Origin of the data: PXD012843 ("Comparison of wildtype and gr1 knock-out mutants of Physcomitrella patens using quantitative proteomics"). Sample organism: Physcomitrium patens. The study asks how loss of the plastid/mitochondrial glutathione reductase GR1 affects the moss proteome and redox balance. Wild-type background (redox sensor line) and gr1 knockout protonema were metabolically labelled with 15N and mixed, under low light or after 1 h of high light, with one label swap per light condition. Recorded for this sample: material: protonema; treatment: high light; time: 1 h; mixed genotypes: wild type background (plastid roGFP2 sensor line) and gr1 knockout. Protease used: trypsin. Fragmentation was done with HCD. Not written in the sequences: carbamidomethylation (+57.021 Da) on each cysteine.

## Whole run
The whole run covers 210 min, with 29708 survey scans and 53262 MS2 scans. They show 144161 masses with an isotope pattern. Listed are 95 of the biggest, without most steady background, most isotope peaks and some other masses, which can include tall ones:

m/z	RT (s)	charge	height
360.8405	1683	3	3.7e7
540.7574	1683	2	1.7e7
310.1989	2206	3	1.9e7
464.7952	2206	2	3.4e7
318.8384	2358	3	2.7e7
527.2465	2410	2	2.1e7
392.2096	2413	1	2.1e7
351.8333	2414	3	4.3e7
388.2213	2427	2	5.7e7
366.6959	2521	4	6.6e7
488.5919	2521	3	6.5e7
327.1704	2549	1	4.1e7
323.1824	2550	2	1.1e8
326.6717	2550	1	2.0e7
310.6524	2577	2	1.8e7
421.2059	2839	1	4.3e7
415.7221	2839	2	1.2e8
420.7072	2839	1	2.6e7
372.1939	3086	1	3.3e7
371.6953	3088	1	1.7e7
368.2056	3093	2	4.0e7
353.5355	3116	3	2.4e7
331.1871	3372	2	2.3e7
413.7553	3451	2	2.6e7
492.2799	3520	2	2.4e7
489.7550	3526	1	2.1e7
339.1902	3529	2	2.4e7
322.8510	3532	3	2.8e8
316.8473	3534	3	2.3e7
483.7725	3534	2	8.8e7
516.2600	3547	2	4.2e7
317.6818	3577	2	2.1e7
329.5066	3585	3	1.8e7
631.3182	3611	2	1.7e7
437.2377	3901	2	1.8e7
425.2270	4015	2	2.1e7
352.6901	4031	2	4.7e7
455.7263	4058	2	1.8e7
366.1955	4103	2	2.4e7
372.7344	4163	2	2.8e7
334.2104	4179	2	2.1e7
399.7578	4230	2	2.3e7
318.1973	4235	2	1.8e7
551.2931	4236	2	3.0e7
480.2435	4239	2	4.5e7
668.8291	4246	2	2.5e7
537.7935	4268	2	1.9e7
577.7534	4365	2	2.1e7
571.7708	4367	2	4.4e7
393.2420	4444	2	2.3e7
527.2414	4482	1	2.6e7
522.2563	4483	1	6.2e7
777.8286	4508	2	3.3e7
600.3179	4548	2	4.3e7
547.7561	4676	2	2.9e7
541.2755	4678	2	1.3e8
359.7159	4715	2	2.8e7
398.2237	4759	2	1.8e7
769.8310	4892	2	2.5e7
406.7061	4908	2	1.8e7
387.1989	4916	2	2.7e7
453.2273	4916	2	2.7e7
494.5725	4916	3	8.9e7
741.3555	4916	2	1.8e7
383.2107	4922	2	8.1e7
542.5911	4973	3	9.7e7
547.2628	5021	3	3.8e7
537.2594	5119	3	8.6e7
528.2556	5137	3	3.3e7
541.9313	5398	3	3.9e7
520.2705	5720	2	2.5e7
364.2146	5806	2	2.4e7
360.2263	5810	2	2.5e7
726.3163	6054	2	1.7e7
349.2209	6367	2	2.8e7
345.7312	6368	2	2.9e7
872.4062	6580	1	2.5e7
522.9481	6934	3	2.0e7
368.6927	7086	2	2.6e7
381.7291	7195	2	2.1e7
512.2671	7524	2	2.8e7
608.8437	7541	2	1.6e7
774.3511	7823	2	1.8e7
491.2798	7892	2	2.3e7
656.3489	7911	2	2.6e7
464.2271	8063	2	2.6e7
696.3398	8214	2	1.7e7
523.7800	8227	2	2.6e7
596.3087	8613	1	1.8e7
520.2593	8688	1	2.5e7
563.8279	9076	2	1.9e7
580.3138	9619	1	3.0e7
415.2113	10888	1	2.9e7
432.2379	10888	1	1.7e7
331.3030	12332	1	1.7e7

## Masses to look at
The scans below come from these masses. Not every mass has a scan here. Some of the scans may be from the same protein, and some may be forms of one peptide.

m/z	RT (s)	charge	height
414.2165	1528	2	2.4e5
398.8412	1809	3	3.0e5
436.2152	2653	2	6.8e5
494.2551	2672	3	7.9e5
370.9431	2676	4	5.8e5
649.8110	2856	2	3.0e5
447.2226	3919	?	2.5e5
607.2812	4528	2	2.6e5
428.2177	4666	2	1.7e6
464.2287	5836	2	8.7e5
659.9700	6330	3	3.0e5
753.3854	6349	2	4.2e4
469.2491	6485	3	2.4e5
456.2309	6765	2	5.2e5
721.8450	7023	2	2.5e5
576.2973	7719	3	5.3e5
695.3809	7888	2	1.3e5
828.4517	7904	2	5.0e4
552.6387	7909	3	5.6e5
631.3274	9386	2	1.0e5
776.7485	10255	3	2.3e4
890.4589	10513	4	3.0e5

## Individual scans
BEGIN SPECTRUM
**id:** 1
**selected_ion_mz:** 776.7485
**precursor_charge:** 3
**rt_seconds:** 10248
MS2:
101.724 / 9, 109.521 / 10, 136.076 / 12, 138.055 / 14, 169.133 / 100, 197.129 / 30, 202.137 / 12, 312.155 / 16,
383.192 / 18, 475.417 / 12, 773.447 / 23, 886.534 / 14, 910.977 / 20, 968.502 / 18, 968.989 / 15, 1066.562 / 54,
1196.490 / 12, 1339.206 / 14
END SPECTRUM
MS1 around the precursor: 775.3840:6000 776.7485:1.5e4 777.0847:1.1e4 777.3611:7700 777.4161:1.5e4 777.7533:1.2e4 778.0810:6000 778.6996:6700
Fragment assignments:
  773.447 y7+
  886.534 y8+
  910.977 y16++
  968.502 y17++
  1066.562 y19++
  197.129 b2+
  968.989 b18-NH3++
  169.133 a2+
  312.155 int. PVD
  383.192 int. PVDA
Putative peptide: PVPVDAVFNKDEMIDIIGVTR
Confidence in the match: 90%
Source protein: Predicted protein (LOC112287758, A9TUZ9)

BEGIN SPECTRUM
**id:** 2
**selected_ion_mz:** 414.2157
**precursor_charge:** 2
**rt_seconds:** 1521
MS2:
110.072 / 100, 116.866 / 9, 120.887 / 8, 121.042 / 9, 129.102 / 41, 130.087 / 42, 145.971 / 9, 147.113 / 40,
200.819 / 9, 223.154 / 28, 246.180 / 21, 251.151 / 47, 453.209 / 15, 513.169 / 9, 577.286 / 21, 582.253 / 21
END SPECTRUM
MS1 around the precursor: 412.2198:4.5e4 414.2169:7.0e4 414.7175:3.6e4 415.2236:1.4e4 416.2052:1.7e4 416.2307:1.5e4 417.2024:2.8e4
Fragment assignments:
  147.113 y1+
  246.180 y2+
  577.286 y5+
  251.151 b2+
  453.209 b4+
  582.253 b5+
  129.102 y1-H2O+
  130.087 y1-NH3+
  223.154 a2+
  110.072 Imm-H
Putative peptide: HLSDEVK
Confidence in the match: 98%
Source protein: Predicted protein (LOC112287758, A9TUZ9)

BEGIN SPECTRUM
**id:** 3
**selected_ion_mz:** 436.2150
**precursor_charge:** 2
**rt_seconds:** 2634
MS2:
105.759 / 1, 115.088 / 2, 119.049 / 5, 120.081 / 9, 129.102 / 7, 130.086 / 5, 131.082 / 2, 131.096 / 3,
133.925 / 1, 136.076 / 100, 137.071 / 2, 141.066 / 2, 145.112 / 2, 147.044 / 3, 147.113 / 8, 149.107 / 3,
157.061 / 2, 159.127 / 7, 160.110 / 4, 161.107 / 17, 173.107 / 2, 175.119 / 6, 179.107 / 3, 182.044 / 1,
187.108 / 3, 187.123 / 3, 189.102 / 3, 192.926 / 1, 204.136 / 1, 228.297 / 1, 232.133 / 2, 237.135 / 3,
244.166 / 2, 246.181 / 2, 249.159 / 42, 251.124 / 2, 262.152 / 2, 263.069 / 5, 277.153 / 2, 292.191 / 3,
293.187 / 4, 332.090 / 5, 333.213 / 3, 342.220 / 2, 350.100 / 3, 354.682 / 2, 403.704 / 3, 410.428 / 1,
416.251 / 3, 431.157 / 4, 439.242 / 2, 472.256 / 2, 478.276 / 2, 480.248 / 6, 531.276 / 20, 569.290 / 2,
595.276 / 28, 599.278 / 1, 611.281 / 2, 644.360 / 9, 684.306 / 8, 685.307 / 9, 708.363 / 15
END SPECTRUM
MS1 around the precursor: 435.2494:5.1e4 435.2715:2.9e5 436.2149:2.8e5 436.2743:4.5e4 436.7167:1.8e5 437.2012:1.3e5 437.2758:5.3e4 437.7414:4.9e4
Fragment assignments:
  147.113 y1+
  246.181 y2+
  333.213 y3+
  480.248 y4+
  595.276 y5+
  708.363 y6+
  354.682 y6++
  277.153 b2+
  129.102 y1-H2O+
  130.086 y1-NH3+
  416.251 y4-CH4SO+
  531.276 y5-CH4SO+
  644.360 y6-CH4SO+
  249.159 a2+
  187.108 int. SV
  263.069 int. DM(+15.99)
  332.090 int. DM(+15.99)S-H2O
  350.100 int. DM(+15.99)S
  136.076 Imm-Y
Putative peptide: YIDM(+15.99)SVK
Confidence in the match: 99%
Source protein: ATP synthase delta chain, chloroplastic (LOC112275487, A0A2K1II71)

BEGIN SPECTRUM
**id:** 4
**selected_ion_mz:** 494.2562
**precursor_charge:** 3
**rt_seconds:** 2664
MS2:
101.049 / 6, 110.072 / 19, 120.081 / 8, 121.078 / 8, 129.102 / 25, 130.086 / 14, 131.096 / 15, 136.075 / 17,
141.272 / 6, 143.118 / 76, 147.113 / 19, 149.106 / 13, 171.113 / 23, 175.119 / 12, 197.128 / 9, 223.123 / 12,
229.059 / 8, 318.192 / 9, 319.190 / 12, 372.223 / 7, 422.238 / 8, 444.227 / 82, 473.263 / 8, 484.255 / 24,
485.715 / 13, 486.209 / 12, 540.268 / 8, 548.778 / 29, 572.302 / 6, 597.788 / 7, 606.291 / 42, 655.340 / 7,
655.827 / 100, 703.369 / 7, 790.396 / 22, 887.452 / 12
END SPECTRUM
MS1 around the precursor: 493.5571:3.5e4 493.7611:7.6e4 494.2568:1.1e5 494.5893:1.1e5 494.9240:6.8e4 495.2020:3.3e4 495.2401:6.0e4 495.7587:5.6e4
Fragment assignments:
  175.119 y1+
  484.255 y7++
  548.778 y8++
  606.291 y9++
  655.827 y10++
  171.113 b2+
  540.268 y8-NH3++
  143.118 a2+
  110.072 Imm-H
Putative peptide: AVVDEHREELQR
Confidence in the match: 90%
Source protein: CBS domain-containing protein (LOC112293903, A9REC2)

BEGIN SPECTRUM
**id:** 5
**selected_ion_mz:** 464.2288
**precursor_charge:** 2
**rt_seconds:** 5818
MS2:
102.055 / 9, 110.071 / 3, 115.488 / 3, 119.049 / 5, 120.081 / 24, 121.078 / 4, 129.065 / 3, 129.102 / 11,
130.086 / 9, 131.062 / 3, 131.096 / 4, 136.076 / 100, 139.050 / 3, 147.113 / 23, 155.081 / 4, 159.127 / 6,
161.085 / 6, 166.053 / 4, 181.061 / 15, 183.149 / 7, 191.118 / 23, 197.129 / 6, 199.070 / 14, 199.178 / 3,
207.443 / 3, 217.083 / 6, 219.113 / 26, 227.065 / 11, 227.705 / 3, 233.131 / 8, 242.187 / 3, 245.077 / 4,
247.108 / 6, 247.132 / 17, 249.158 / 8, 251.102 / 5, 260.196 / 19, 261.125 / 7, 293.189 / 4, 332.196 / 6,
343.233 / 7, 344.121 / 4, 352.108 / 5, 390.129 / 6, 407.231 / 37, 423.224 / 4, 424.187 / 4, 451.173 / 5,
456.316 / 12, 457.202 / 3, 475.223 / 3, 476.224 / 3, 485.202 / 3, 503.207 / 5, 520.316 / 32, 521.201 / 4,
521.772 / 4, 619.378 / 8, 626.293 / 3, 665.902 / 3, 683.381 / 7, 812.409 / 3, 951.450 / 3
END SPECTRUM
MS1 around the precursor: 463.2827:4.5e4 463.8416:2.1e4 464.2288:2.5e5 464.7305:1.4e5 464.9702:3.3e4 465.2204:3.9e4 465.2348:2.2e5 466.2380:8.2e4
Fragment assignments:
  147.113 y1+
  260.196 y2+
  407.231 y3+
  520.316 y4+
  683.381 y5+
  245.077 b2+
  129.102 y1-H2O+
  130.086 y1-NH3+
  242.187 y2-H2O+
  343.233 y3-CH4SO+
  456.316 y4-CH4SO+
  619.378 y5-CH4SO+
  227.065 b2-H2O+
  390.129 b3-H2O+
  102.055 a1+
  217.083 a2+
  233.131 int. LM(+15.99)-CO
  261.125 int. LM(+15.99)
  424.187 int. YLM(+15.99)
  136.076 Imm-Y
Putative peptide: EDYLM(+15.99)LK
Confidence in the match: 50%
Alternatives: EDYLM(+15.99)IK, probability 50%
Leucine and isoleucine cannot be told apart here.
Source protein: Predicted protein (LOC112287758, A9TUZ9)

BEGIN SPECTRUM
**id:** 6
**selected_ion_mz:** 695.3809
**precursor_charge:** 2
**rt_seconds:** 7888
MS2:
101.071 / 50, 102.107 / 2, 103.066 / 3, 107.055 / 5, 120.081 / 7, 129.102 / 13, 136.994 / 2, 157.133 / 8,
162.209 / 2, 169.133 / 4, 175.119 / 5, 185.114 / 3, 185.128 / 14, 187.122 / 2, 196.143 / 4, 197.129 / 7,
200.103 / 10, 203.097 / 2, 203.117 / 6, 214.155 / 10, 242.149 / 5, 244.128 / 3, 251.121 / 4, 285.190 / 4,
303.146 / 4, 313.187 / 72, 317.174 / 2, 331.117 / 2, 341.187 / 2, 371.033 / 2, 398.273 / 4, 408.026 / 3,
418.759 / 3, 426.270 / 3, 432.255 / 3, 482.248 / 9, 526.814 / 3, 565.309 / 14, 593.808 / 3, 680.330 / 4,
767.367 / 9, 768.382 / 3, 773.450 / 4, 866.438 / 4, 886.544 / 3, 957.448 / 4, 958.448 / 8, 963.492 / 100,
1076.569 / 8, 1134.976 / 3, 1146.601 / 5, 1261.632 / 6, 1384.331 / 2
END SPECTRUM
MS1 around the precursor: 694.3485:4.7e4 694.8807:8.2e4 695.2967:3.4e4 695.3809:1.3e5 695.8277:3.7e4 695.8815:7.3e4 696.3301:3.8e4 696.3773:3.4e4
Fragment assignments:
  175.119 y1+
  565.309 y5+
  680.330 y6+
  767.367 y7+
  866.438 y8+
  963.492 y9+
  482.248 y9++
  1076.569 y10+
  185.128 b2+
  313.187 b3+
  426.270 b4+
  593.808 y11-H2O++
  157.133 a2+
  285.190 a3+
  398.273 a4+
  169.133 int. PV-CO
  197.129 int. PV
  200.103 int. AQ
  214.155 int. QI-CO
  242.149 int. QI
  101.071 Imm-Q
Putative peptide: IAQIPVSDGYLGR picked at isotope +1
Confidence in the match: 90%
Source protein: ATP synthase subunit alpha, chloroplastic (atpA, Q6YXK3)

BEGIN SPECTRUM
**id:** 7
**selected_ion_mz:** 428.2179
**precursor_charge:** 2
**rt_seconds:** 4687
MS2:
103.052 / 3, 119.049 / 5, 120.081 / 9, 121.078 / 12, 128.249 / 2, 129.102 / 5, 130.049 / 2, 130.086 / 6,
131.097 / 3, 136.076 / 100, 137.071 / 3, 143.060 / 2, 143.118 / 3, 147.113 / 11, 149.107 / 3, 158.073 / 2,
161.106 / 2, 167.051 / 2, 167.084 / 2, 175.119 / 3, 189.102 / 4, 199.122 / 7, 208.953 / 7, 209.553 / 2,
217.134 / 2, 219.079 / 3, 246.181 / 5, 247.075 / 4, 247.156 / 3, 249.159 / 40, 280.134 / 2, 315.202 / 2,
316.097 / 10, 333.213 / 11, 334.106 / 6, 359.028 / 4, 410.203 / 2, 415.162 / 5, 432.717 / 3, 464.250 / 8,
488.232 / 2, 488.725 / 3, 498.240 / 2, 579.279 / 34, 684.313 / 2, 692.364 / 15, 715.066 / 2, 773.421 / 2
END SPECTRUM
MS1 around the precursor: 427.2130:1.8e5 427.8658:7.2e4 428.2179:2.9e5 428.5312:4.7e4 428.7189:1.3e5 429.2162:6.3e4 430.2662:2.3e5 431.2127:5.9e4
Against scan 3, this peptide measures about 15.99 Da lighter. The peaks in common include scan 3's y1+, y2+ and y3+. Moved by the same mass: that scan's y4+ to 464.250, y5+ to 579.279, y6+ to 692.364.
Fragment assignments:
  147.113 y1+
  246.181 y2+
  333.213 y3+
  464.250 y4+
  579.279 y5+
  692.364 y6+
  129.102 y1-H2O+
  130.086 y1-NH3+
  315.202 y3-H2O+
  249.159 a2+
  219.079 int. MS
  247.075 int. DM
  316.097 int. DMS-H2O
  334.106 int. DMS
  136.076 Imm-Y
Putative peptide: YIDMSVK
Confidence in the match: 99%
Source protein: ATP synthase delta chain, chloroplastic (LOC112275487, A0A2K1II71)

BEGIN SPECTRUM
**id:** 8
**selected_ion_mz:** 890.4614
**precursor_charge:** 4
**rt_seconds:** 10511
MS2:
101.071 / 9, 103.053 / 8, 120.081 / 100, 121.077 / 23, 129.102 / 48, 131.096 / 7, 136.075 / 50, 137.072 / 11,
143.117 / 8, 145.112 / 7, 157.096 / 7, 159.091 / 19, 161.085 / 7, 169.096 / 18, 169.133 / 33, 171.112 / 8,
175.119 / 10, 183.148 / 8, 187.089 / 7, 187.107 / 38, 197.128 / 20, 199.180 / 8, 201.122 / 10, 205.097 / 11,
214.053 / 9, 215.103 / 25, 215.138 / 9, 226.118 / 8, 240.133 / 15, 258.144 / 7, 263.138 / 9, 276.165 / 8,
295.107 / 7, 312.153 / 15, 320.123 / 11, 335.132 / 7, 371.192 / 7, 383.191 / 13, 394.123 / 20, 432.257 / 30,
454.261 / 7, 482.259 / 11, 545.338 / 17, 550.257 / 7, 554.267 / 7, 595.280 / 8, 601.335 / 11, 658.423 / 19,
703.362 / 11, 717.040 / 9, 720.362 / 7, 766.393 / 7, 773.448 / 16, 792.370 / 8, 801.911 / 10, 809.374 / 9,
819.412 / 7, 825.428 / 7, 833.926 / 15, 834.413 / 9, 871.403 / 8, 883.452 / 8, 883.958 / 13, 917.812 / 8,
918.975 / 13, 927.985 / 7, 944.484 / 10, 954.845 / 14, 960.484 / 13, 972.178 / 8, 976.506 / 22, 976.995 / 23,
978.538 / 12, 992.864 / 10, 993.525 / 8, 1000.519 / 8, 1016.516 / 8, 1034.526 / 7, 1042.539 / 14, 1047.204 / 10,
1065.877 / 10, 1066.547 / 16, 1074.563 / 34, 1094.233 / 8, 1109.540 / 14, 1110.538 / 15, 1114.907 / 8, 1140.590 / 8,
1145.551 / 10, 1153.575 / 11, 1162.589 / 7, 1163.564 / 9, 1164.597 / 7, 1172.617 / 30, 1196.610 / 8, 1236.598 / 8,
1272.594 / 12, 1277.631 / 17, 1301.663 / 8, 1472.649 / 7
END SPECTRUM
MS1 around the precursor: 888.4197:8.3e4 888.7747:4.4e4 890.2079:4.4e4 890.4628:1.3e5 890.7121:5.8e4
Fragment assignments:
  175.119 y1+
  276.165 y2+
  432.257 y4+
  545.338 y5+
  658.423 y6+
  773.448 y7+
  1277.631 y11+
  703.362 y12++
  833.926 y14++
  883.452 y15++
  918.975 y16++
  976.506 y17++
  1074.563 y19++
  1172.617 y21++
  1065.877 y28+++
  1114.907 y29+++
  215.103 b2+
  809.374 b7+
  1140.590 b20++
  1042.539 b27+++
  825.428 y14-NH3++
  792.370 b7-NH3+
  187.107 a2+
  240.133 int. GVT-H2O
  258.144 int. GVT
  312.153 int. PVD
  320.123 int. DFG
  335.132 int. GYN
  383.191 int. PVDA
  482.259 int. PVDAV
  120.081 Imm-F
  136.075 Imm-Y
  883.958 y15++ isotope
Putative peptide: VDFGYNLFEKPVPVDAVFNKDEM(+15.99)IDIIGVTR picked at isotope +2
Confidence in the match: 98%
Source protein: Predicted protein (LOC112287758, A9TUZ9)

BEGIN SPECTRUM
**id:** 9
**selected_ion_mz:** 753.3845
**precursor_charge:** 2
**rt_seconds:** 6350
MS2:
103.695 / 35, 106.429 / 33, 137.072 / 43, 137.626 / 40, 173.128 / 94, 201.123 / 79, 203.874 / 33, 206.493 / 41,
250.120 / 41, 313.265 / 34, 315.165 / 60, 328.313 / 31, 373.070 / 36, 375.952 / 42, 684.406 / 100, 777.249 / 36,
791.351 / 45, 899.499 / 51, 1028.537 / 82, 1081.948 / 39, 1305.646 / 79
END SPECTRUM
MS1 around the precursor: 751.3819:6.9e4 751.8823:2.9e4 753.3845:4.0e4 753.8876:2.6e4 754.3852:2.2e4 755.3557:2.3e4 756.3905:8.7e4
Fragment assignments:
  684.406 y6+
  899.499 y8+
  1028.537 y9+
  1305.646 y11+
  201.123 b2+
  315.165 b3+
  173.128 a2+
Putative peptide: TVNYENTPIAVER
Confidence in the match: 90%
Source protein: SAC domain-containing protein (PHYPA_005598, A0A2K1KLQ1)

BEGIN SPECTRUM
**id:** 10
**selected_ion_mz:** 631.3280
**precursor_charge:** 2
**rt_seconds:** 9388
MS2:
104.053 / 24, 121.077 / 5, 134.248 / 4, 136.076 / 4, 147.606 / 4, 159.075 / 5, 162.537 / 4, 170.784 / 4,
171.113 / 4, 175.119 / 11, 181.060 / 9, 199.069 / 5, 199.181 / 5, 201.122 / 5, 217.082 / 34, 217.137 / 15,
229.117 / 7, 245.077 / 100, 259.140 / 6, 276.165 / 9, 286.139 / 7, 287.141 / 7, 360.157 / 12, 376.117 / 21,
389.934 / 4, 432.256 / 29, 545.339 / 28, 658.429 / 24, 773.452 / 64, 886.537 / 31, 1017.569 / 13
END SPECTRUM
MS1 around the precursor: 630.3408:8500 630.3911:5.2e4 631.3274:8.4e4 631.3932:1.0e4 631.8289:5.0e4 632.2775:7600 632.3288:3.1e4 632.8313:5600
Fragment assignments:
  175.119 y1+
  276.165 y2+
  432.256 y4+
  545.339 y5+
  658.429 y6+
  773.452 y7+
  886.537 y8+
  1017.569 y9+
  245.077 b2+
  376.117 b3+
  259.140 y2-NH3+
  217.082 a2+
  171.113 int. IG
  201.122 int. VT
  229.117 int. ID
  360.157 int. MID
  104.053 Imm-M
Putative peptide: DEMIDIIGVTR
Confidence in the match: 99%
Source protein: Predicted protein (LOC112287758, A9TUZ9)

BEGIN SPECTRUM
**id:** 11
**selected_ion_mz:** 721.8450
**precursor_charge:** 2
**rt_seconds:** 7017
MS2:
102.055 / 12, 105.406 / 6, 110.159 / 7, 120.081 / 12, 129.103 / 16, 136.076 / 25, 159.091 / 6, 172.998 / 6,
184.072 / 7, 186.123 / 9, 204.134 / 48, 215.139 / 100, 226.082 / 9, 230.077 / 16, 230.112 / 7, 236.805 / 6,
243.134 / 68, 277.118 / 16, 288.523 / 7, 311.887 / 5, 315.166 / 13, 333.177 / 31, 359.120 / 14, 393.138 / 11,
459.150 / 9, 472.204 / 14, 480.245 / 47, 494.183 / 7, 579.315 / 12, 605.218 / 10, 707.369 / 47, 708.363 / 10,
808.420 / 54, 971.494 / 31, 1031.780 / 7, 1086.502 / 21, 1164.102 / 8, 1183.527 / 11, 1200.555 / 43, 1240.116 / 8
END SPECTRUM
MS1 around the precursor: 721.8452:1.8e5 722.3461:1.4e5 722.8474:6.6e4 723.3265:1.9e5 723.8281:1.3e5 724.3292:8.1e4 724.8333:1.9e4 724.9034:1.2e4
Fragment assignments:
  204.134 y2+
  333.177 y3+
  480.245 y4+
  579.315 y5+
  707.369 y7+
  808.420 y8+
  1086.502 y10+
  1200.555 y11+
  243.134 b2+
  472.204 b4+
  129.103 y1-H2O+
  186.123 y2-H2O+
  315.166 y3-H2O+
  1183.527 y11-NH3+
  215.139 a2+
  230.077 int. ND
  230.112 int. TGA
  277.118 int. FE
  359.120 int. END
  393.138 int. NDY
  102.055 Imm-E
  120.081 Imm-F
  136.076 Imm-Y
Putative peptide: LENDYTGAVFEGK
Confidence in the match: 99%
Source protein: Large ribosomal subunit protein uL10c (LOC112286105, A9TBU0)

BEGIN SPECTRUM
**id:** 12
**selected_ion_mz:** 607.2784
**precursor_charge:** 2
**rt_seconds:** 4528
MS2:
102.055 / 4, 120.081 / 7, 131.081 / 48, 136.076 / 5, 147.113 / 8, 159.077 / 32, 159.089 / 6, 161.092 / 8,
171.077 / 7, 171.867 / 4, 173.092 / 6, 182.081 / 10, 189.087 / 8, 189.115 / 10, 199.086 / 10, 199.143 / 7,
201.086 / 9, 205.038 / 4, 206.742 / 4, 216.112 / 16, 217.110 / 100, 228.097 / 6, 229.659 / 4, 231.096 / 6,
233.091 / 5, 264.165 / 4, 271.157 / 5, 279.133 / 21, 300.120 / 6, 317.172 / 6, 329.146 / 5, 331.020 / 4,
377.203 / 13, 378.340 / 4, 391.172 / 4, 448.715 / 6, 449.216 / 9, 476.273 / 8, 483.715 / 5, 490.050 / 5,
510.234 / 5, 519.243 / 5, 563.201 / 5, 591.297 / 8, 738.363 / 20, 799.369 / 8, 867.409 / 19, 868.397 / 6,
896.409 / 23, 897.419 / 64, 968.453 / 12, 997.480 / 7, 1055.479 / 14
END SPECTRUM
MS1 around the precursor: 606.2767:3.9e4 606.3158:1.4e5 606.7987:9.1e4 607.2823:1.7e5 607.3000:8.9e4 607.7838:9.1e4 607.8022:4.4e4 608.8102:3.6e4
Fragment assignments:
  147.113 y1+
  377.203 y3+
  476.273 y4+
  591.297 y5+
  738.363 y6+
  867.409 y7+
  968.453 y8+
  1055.479 y9+
  159.077 b2+
  519.243 y9-H2O++
  228.097 b3-H2O+
  329.146 b4-H2O+
  131.081 a2+
  102.055 Imm-E
  120.081 Imm-F
Putative peptide: SASTEFDVTEK
Confidence in the match: 90%
Source protein: Predicted protein (LOC112287758, A9TUZ9)

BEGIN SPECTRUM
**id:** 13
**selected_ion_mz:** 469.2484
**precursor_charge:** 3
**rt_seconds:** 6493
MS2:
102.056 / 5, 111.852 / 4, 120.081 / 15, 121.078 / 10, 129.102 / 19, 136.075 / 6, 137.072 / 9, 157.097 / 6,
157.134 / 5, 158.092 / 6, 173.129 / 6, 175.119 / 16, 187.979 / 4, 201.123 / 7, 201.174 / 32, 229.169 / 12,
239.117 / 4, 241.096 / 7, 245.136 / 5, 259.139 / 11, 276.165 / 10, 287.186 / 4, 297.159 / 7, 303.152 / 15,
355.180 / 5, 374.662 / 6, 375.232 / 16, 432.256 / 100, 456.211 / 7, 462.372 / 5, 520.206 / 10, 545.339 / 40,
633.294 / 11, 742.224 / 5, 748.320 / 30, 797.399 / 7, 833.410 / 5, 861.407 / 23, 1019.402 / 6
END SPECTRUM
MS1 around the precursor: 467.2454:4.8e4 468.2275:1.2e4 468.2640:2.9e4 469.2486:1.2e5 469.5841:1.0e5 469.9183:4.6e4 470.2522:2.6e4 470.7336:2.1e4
Compared with scan 10, the neutral mass is about 144.08 Da heavier. Recurring here: that scan's y1+, y2+, y4+ and y5+. Shifted by that mass: that scan's b3+ to 520.206 (b4+ here).
Fragment assignments:
  175.119 y1+
  276.165 y2+
  375.232 y3+
  432.256 y4+
  545.339 y5+
  520.206 b4+
  633.294 b5+
  748.320 b6+
  374.662 b6++
  861.407 b7+
  158.092 y1-NH3+
  259.139 y2-NH3+
  456.211 b4-CH4SO+
  797.399 b7-CH4SO+
  833.410 a7+
  129.102 int. GV-CO
  157.097 int. GV
  173.129 int. VT-CO
  201.123 int. VT
  102.056 Imm-E
Putative peptide: KDEM(+15.99)IDIIGVTR
Confidence in the match: 99%
Source protein: Predicted protein (LOC112287758, A9TUZ9)

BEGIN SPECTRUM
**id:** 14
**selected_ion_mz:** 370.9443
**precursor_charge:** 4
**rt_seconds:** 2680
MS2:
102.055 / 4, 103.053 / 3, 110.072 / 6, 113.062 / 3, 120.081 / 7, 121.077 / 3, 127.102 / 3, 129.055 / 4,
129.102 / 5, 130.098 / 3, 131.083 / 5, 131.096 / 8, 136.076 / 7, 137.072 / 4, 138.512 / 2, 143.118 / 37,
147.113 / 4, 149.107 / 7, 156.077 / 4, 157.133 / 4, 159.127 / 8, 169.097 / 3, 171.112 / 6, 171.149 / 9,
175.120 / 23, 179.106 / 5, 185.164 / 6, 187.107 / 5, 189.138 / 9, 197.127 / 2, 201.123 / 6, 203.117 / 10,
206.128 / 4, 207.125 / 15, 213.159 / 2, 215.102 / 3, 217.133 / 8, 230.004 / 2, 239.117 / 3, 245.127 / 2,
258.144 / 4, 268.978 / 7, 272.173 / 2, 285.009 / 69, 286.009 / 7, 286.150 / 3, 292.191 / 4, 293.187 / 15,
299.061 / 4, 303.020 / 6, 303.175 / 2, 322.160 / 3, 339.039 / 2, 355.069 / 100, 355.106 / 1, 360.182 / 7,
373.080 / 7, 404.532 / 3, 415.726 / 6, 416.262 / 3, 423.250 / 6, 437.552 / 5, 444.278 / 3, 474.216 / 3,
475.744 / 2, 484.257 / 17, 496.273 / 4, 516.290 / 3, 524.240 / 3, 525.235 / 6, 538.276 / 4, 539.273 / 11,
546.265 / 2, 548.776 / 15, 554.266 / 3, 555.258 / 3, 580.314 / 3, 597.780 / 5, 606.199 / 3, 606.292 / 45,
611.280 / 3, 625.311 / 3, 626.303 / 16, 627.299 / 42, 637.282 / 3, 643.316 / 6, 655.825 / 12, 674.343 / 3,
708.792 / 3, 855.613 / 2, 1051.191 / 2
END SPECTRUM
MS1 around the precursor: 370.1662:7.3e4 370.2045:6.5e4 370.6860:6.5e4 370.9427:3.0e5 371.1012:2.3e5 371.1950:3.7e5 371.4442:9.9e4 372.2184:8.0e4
Same neutral mass as scan 4, in a different charge state and at about the same time. Shared peaks include scan 4's b2+, y1+, y7++, y8++, y9++ and y10++.
Fragment assignments:
  175.120 y1+
  303.175 y2+
  416.262 y3+
  674.343 y5+
  415.726 y6++
  484.257 y7++
  548.776 y8++
  606.292 y9++
  404.532 y9+++
  655.825 y10++
  437.552 y10+++
  171.112 b2+
  286.150 y2-NH3+
  475.744 y7-NH3++
  597.780 y9-NH3++
  524.240 b9-H2O++
  143.118 a2+
  102.055 Imm-E
  110.072 Imm-H
Putative peptide: AVVDEHREELQR
Confidence in the match: 99%
Source protein: CBS domain-containing protein (LOC112293903, A9REC2)

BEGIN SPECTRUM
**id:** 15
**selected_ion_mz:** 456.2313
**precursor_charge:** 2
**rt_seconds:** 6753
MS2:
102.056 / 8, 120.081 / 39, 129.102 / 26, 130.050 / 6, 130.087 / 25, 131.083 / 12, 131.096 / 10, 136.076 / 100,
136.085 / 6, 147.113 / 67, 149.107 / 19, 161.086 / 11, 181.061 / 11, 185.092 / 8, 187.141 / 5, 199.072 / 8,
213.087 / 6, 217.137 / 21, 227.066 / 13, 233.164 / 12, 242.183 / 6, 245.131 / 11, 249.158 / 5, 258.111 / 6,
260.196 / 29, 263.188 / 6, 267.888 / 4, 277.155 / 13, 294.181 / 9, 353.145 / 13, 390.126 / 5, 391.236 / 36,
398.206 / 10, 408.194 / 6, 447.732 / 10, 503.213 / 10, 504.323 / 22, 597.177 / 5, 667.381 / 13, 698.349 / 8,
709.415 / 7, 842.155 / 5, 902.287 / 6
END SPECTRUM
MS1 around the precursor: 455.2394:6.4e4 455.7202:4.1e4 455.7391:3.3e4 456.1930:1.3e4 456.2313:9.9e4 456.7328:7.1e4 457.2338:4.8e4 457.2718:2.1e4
Fragment assignments:
  147.113 y1+
  260.196 y2+
  391.236 y3+
  504.323 y4+
  667.381 y5+
  129.102 y1-H2O+
  130.087 y1-NH3+
  227.066 b2-H2O+
  390.126 b3-H2O+
  503.213 b4-H2O+
  102.056 a1+
  217.137 int. LM-CO
  245.131 int. LM
  249.158 int. YL-CO
  277.155 int. YL
  408.194 int. YLM
  136.076 Imm-Y
Putative peptide: EDYLMLK
Confidence in the match: 50%
Alternatives: EDYLMIK, probability 50%
Leucine and isoleucine cannot be told apart here.
Source protein: Predicted protein (LOC112287758, A9TUZ9)

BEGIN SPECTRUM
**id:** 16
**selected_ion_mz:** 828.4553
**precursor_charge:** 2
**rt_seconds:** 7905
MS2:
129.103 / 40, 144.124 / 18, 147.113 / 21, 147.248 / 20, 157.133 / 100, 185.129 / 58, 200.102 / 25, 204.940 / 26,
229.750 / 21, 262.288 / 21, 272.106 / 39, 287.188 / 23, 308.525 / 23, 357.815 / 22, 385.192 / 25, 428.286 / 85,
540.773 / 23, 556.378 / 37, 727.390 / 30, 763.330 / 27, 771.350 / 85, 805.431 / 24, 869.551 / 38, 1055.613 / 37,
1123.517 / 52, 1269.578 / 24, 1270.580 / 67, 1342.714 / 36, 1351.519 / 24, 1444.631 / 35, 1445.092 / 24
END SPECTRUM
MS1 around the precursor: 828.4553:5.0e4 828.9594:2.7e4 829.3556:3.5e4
Fragment assignments:
  147.113 y1+
  428.286 y4+
  556.378 y5+
  869.551 y8+
  1055.613 y9+
  1342.714 y12+
  185.129 b2+
  129.103 y1-H2O+
  727.390 y13-H2O++
  157.133 a2+
Putative peptide: AIEGTEWEALKPALK
Confidence in the match: 99%
Source protein: Large ribosomal subunit protein uL10c (LOC112286105, A9TBU0)

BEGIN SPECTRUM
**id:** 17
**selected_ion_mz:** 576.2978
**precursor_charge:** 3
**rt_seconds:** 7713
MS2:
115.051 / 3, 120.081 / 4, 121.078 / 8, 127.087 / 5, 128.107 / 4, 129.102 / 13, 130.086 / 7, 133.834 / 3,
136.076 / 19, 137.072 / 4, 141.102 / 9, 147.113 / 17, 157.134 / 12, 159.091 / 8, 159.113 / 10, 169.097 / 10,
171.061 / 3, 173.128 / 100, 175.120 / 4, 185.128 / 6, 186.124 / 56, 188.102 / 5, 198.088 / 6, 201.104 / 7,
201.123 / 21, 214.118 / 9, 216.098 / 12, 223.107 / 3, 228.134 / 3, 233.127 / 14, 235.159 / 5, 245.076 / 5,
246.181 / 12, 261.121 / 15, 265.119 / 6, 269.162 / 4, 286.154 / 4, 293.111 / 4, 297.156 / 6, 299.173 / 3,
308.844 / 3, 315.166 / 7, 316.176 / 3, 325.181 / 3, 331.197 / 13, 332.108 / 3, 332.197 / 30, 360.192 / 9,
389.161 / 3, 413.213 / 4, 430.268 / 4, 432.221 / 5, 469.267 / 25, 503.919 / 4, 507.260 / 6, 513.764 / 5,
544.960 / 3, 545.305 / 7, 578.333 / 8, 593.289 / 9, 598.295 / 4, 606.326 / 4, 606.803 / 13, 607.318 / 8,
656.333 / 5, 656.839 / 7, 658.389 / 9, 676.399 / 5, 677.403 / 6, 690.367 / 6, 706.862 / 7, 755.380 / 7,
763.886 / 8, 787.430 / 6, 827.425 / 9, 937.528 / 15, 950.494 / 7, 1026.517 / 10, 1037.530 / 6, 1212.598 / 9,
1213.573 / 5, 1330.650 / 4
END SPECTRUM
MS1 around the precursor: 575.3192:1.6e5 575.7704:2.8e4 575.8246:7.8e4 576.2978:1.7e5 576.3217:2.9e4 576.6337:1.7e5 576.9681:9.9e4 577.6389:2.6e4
Fragment assignments:
  147.113 y1+
  246.181 y2+
  690.367 y6+
  827.425 y7+
  1026.517 y9+
  513.764 y9++
  1212.598 y10+
  606.803 y10++
  656.333 y11++
  706.862 y12++
  763.886 y13++
  201.123 b2+
  315.166 b3+
  129.102 y1-H2O+
  130.086 y1-NH3+
  598.295 y10-NH3++
  297.156 b3-H2O+
  173.128 a2+
  332.108 int. SDE
  159.091 Imm-W
  656.839 y11++ isotope
Putative peptide: SLNTVWAQHLSDEVK
Confidence in the match: 99%
Source protein: Predicted protein (LOC112287758, A9TUZ9)
Another precursor seems to contribute: LSYELIDAAR [z=2] - y1+ 175.120, y4+ 432.221, y5+ 545.305, y6+ 658.389, y7+ 787.430, y8+ 950.494, y9+ 1037.530

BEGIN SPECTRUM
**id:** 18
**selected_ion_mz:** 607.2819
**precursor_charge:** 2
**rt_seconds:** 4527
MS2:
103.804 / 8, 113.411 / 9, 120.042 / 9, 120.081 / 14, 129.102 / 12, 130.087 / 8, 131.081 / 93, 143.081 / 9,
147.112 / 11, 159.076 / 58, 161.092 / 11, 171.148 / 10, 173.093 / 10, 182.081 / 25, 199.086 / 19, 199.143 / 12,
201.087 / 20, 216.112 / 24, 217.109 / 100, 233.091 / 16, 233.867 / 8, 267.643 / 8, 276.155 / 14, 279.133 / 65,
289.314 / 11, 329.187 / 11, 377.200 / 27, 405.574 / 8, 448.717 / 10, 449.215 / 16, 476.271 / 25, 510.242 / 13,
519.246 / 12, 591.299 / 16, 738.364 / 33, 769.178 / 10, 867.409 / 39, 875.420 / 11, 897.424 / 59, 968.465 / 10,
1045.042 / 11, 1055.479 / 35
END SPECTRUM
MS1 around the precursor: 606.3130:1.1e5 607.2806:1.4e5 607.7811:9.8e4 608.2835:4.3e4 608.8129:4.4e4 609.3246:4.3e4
Same precursor as scan 12 and at about the same time. Shared peaks include that scan's y1+, y3+, y4+, y5+, y6+, y7+, y8+ and y9+.
Fragment assignments:
  147.112 y1+
  276.155 y2+
  377.200 y3+
  476.271 y4+
  591.299 y5+
  738.364 y6+
  867.409 y7+
  968.465 y8+
  1055.479 y9+
  159.076 b2+
  129.102 y1-H2O+
  130.087 y1-NH3+
  519.246 y9-H2O++
  131.081 a2+
  120.081 Imm-F
Putative peptide: SASTEFDVTEK
Confidence in the match: 99%
Source protein: Predicted protein (LOC112287758, A9TUZ9)

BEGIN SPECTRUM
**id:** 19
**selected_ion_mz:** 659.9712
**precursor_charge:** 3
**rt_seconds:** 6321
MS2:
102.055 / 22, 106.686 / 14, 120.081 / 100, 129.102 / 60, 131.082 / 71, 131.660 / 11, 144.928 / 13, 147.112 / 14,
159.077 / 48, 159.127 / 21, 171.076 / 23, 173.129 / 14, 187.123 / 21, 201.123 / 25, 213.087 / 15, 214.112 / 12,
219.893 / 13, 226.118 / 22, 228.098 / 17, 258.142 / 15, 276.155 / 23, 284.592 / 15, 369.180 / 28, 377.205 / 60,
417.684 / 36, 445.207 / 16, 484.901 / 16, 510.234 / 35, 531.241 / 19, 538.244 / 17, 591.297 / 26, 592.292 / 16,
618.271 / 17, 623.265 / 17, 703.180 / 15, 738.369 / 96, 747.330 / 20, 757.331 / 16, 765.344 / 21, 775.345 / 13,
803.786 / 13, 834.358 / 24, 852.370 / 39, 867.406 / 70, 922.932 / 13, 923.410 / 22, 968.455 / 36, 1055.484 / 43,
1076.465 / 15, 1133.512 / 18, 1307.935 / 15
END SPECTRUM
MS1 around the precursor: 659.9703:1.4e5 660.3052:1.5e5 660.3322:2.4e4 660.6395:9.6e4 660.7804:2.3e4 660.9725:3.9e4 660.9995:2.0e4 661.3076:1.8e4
Relative to scan 18, this peptide measures about 764.34 Da heavier. The peaks in common include that scan's y1+, y2+, y3+, y5+, y6+, y7+, y8+ and y9+.
Fragment assignments:
  147.112 y1+
  276.155 y2+
  377.205 y3+
  591.297 y5+
  738.369 y6+
  867.406 y7+
  968.455 y8+
  1055.484 y9+
  159.077 b2+
  531.241 b5+
  618.271 b6+
  765.344 b7+
  852.370 b8+
  923.410 b9+
  129.102 y1-H2O+
  258.142 y2-H2O+
  747.330 b7-H2O+
  834.358 b8-H2O+
  417.684 b8-H2O++
  131.082 a2+
  173.129 int. VT-CO
  201.123 int. VT
  102.055 Imm-E
  120.081 Imm-F
Putative peptide: SADKESFSASTEFDVTEK
Confidence in the match: 99%
Source protein: Predicted protein (LOC112287758, A9TUZ9)

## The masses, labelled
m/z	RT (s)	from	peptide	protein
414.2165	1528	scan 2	HLSDEVK	Predicted protein (A9TUZ9)
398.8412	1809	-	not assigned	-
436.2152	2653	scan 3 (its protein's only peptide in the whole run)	YIDM(+15.99)SVK	ATP synthase delta chain, chloroplastic (A0A2K1II71) (rests on one peptide)
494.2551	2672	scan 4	AVVDEHREELQR	CBS domain-containing protein (A9REC2)
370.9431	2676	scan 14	AVVDEHREELQR	CBS domain-containing protein (A9REC2)
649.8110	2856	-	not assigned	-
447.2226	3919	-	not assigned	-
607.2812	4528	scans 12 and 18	SASTEFDVTEK	Predicted protein (A9TUZ9)
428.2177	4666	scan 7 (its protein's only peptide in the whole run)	YIDMSVK	ATP synthase delta chain, chloroplastic (A0A2K1II71) (rests on one peptide)
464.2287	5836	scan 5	EDYLM(+15.99)LK (I or L uncertain)	Predicted protein (A9TUZ9)
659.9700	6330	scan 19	SADKESFSASTEFDVTEK	Predicted protein (A9TUZ9)
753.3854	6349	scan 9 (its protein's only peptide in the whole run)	TVNYENTPIAVER	SAC domain-containing protein (A0A2K1KLQ1) (rests on one peptide)
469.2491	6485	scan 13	KDEM(+15.99)IDIIGVTR	Predicted protein (A9TUZ9)
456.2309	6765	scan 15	EDYLMLK (I or L uncertain)	Predicted protein (A9TUZ9)
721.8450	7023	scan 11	LENDYTGAVFEGK	Large ribosomal subunit protein uL10c (A9TBU0)
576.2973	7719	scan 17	SLNTVWAQHLSDEVK	Predicted protein (A9TUZ9)
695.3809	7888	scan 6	IAQIPVSDGYLGR picked at isotope +1	atpA
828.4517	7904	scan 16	AIEGTEWEALKPALK	Large ribosomal subunit protein uL10c (A9TBU0)
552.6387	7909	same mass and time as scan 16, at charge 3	AIEGTEWEALKPALK	Large ribosomal subunit protein uL10c (A9TBU0)
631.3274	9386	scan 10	DEMIDIIGVTR	Predicted protein (A9TUZ9)
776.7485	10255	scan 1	PVPVDAVFNKDEMIDIIGVTR	Predicted protein (A9TUZ9)
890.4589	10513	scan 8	VDFGYNLFEKPVPVDAVFNKDEM(+15.99)IDIIGVTR picked at isotope +2	Predicted protein (A9TUZ9)

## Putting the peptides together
- Scans 1, 2, 5, 8, 10, 12, 13, 15, 17, 18 and 19: 9 peptides of Predicted protein (LOC112287758, A9TUZ9). These scans cover residues 101-115, 195-225, 291-308 and 324-330 of its 392 residues.
- Scans 11 and 16: 2 peptides of Large ribosomal subunit protein uL10c (LOC112286105, A9TBU0). These scans cover residues 106-120 and 149-161 of its 221 residues.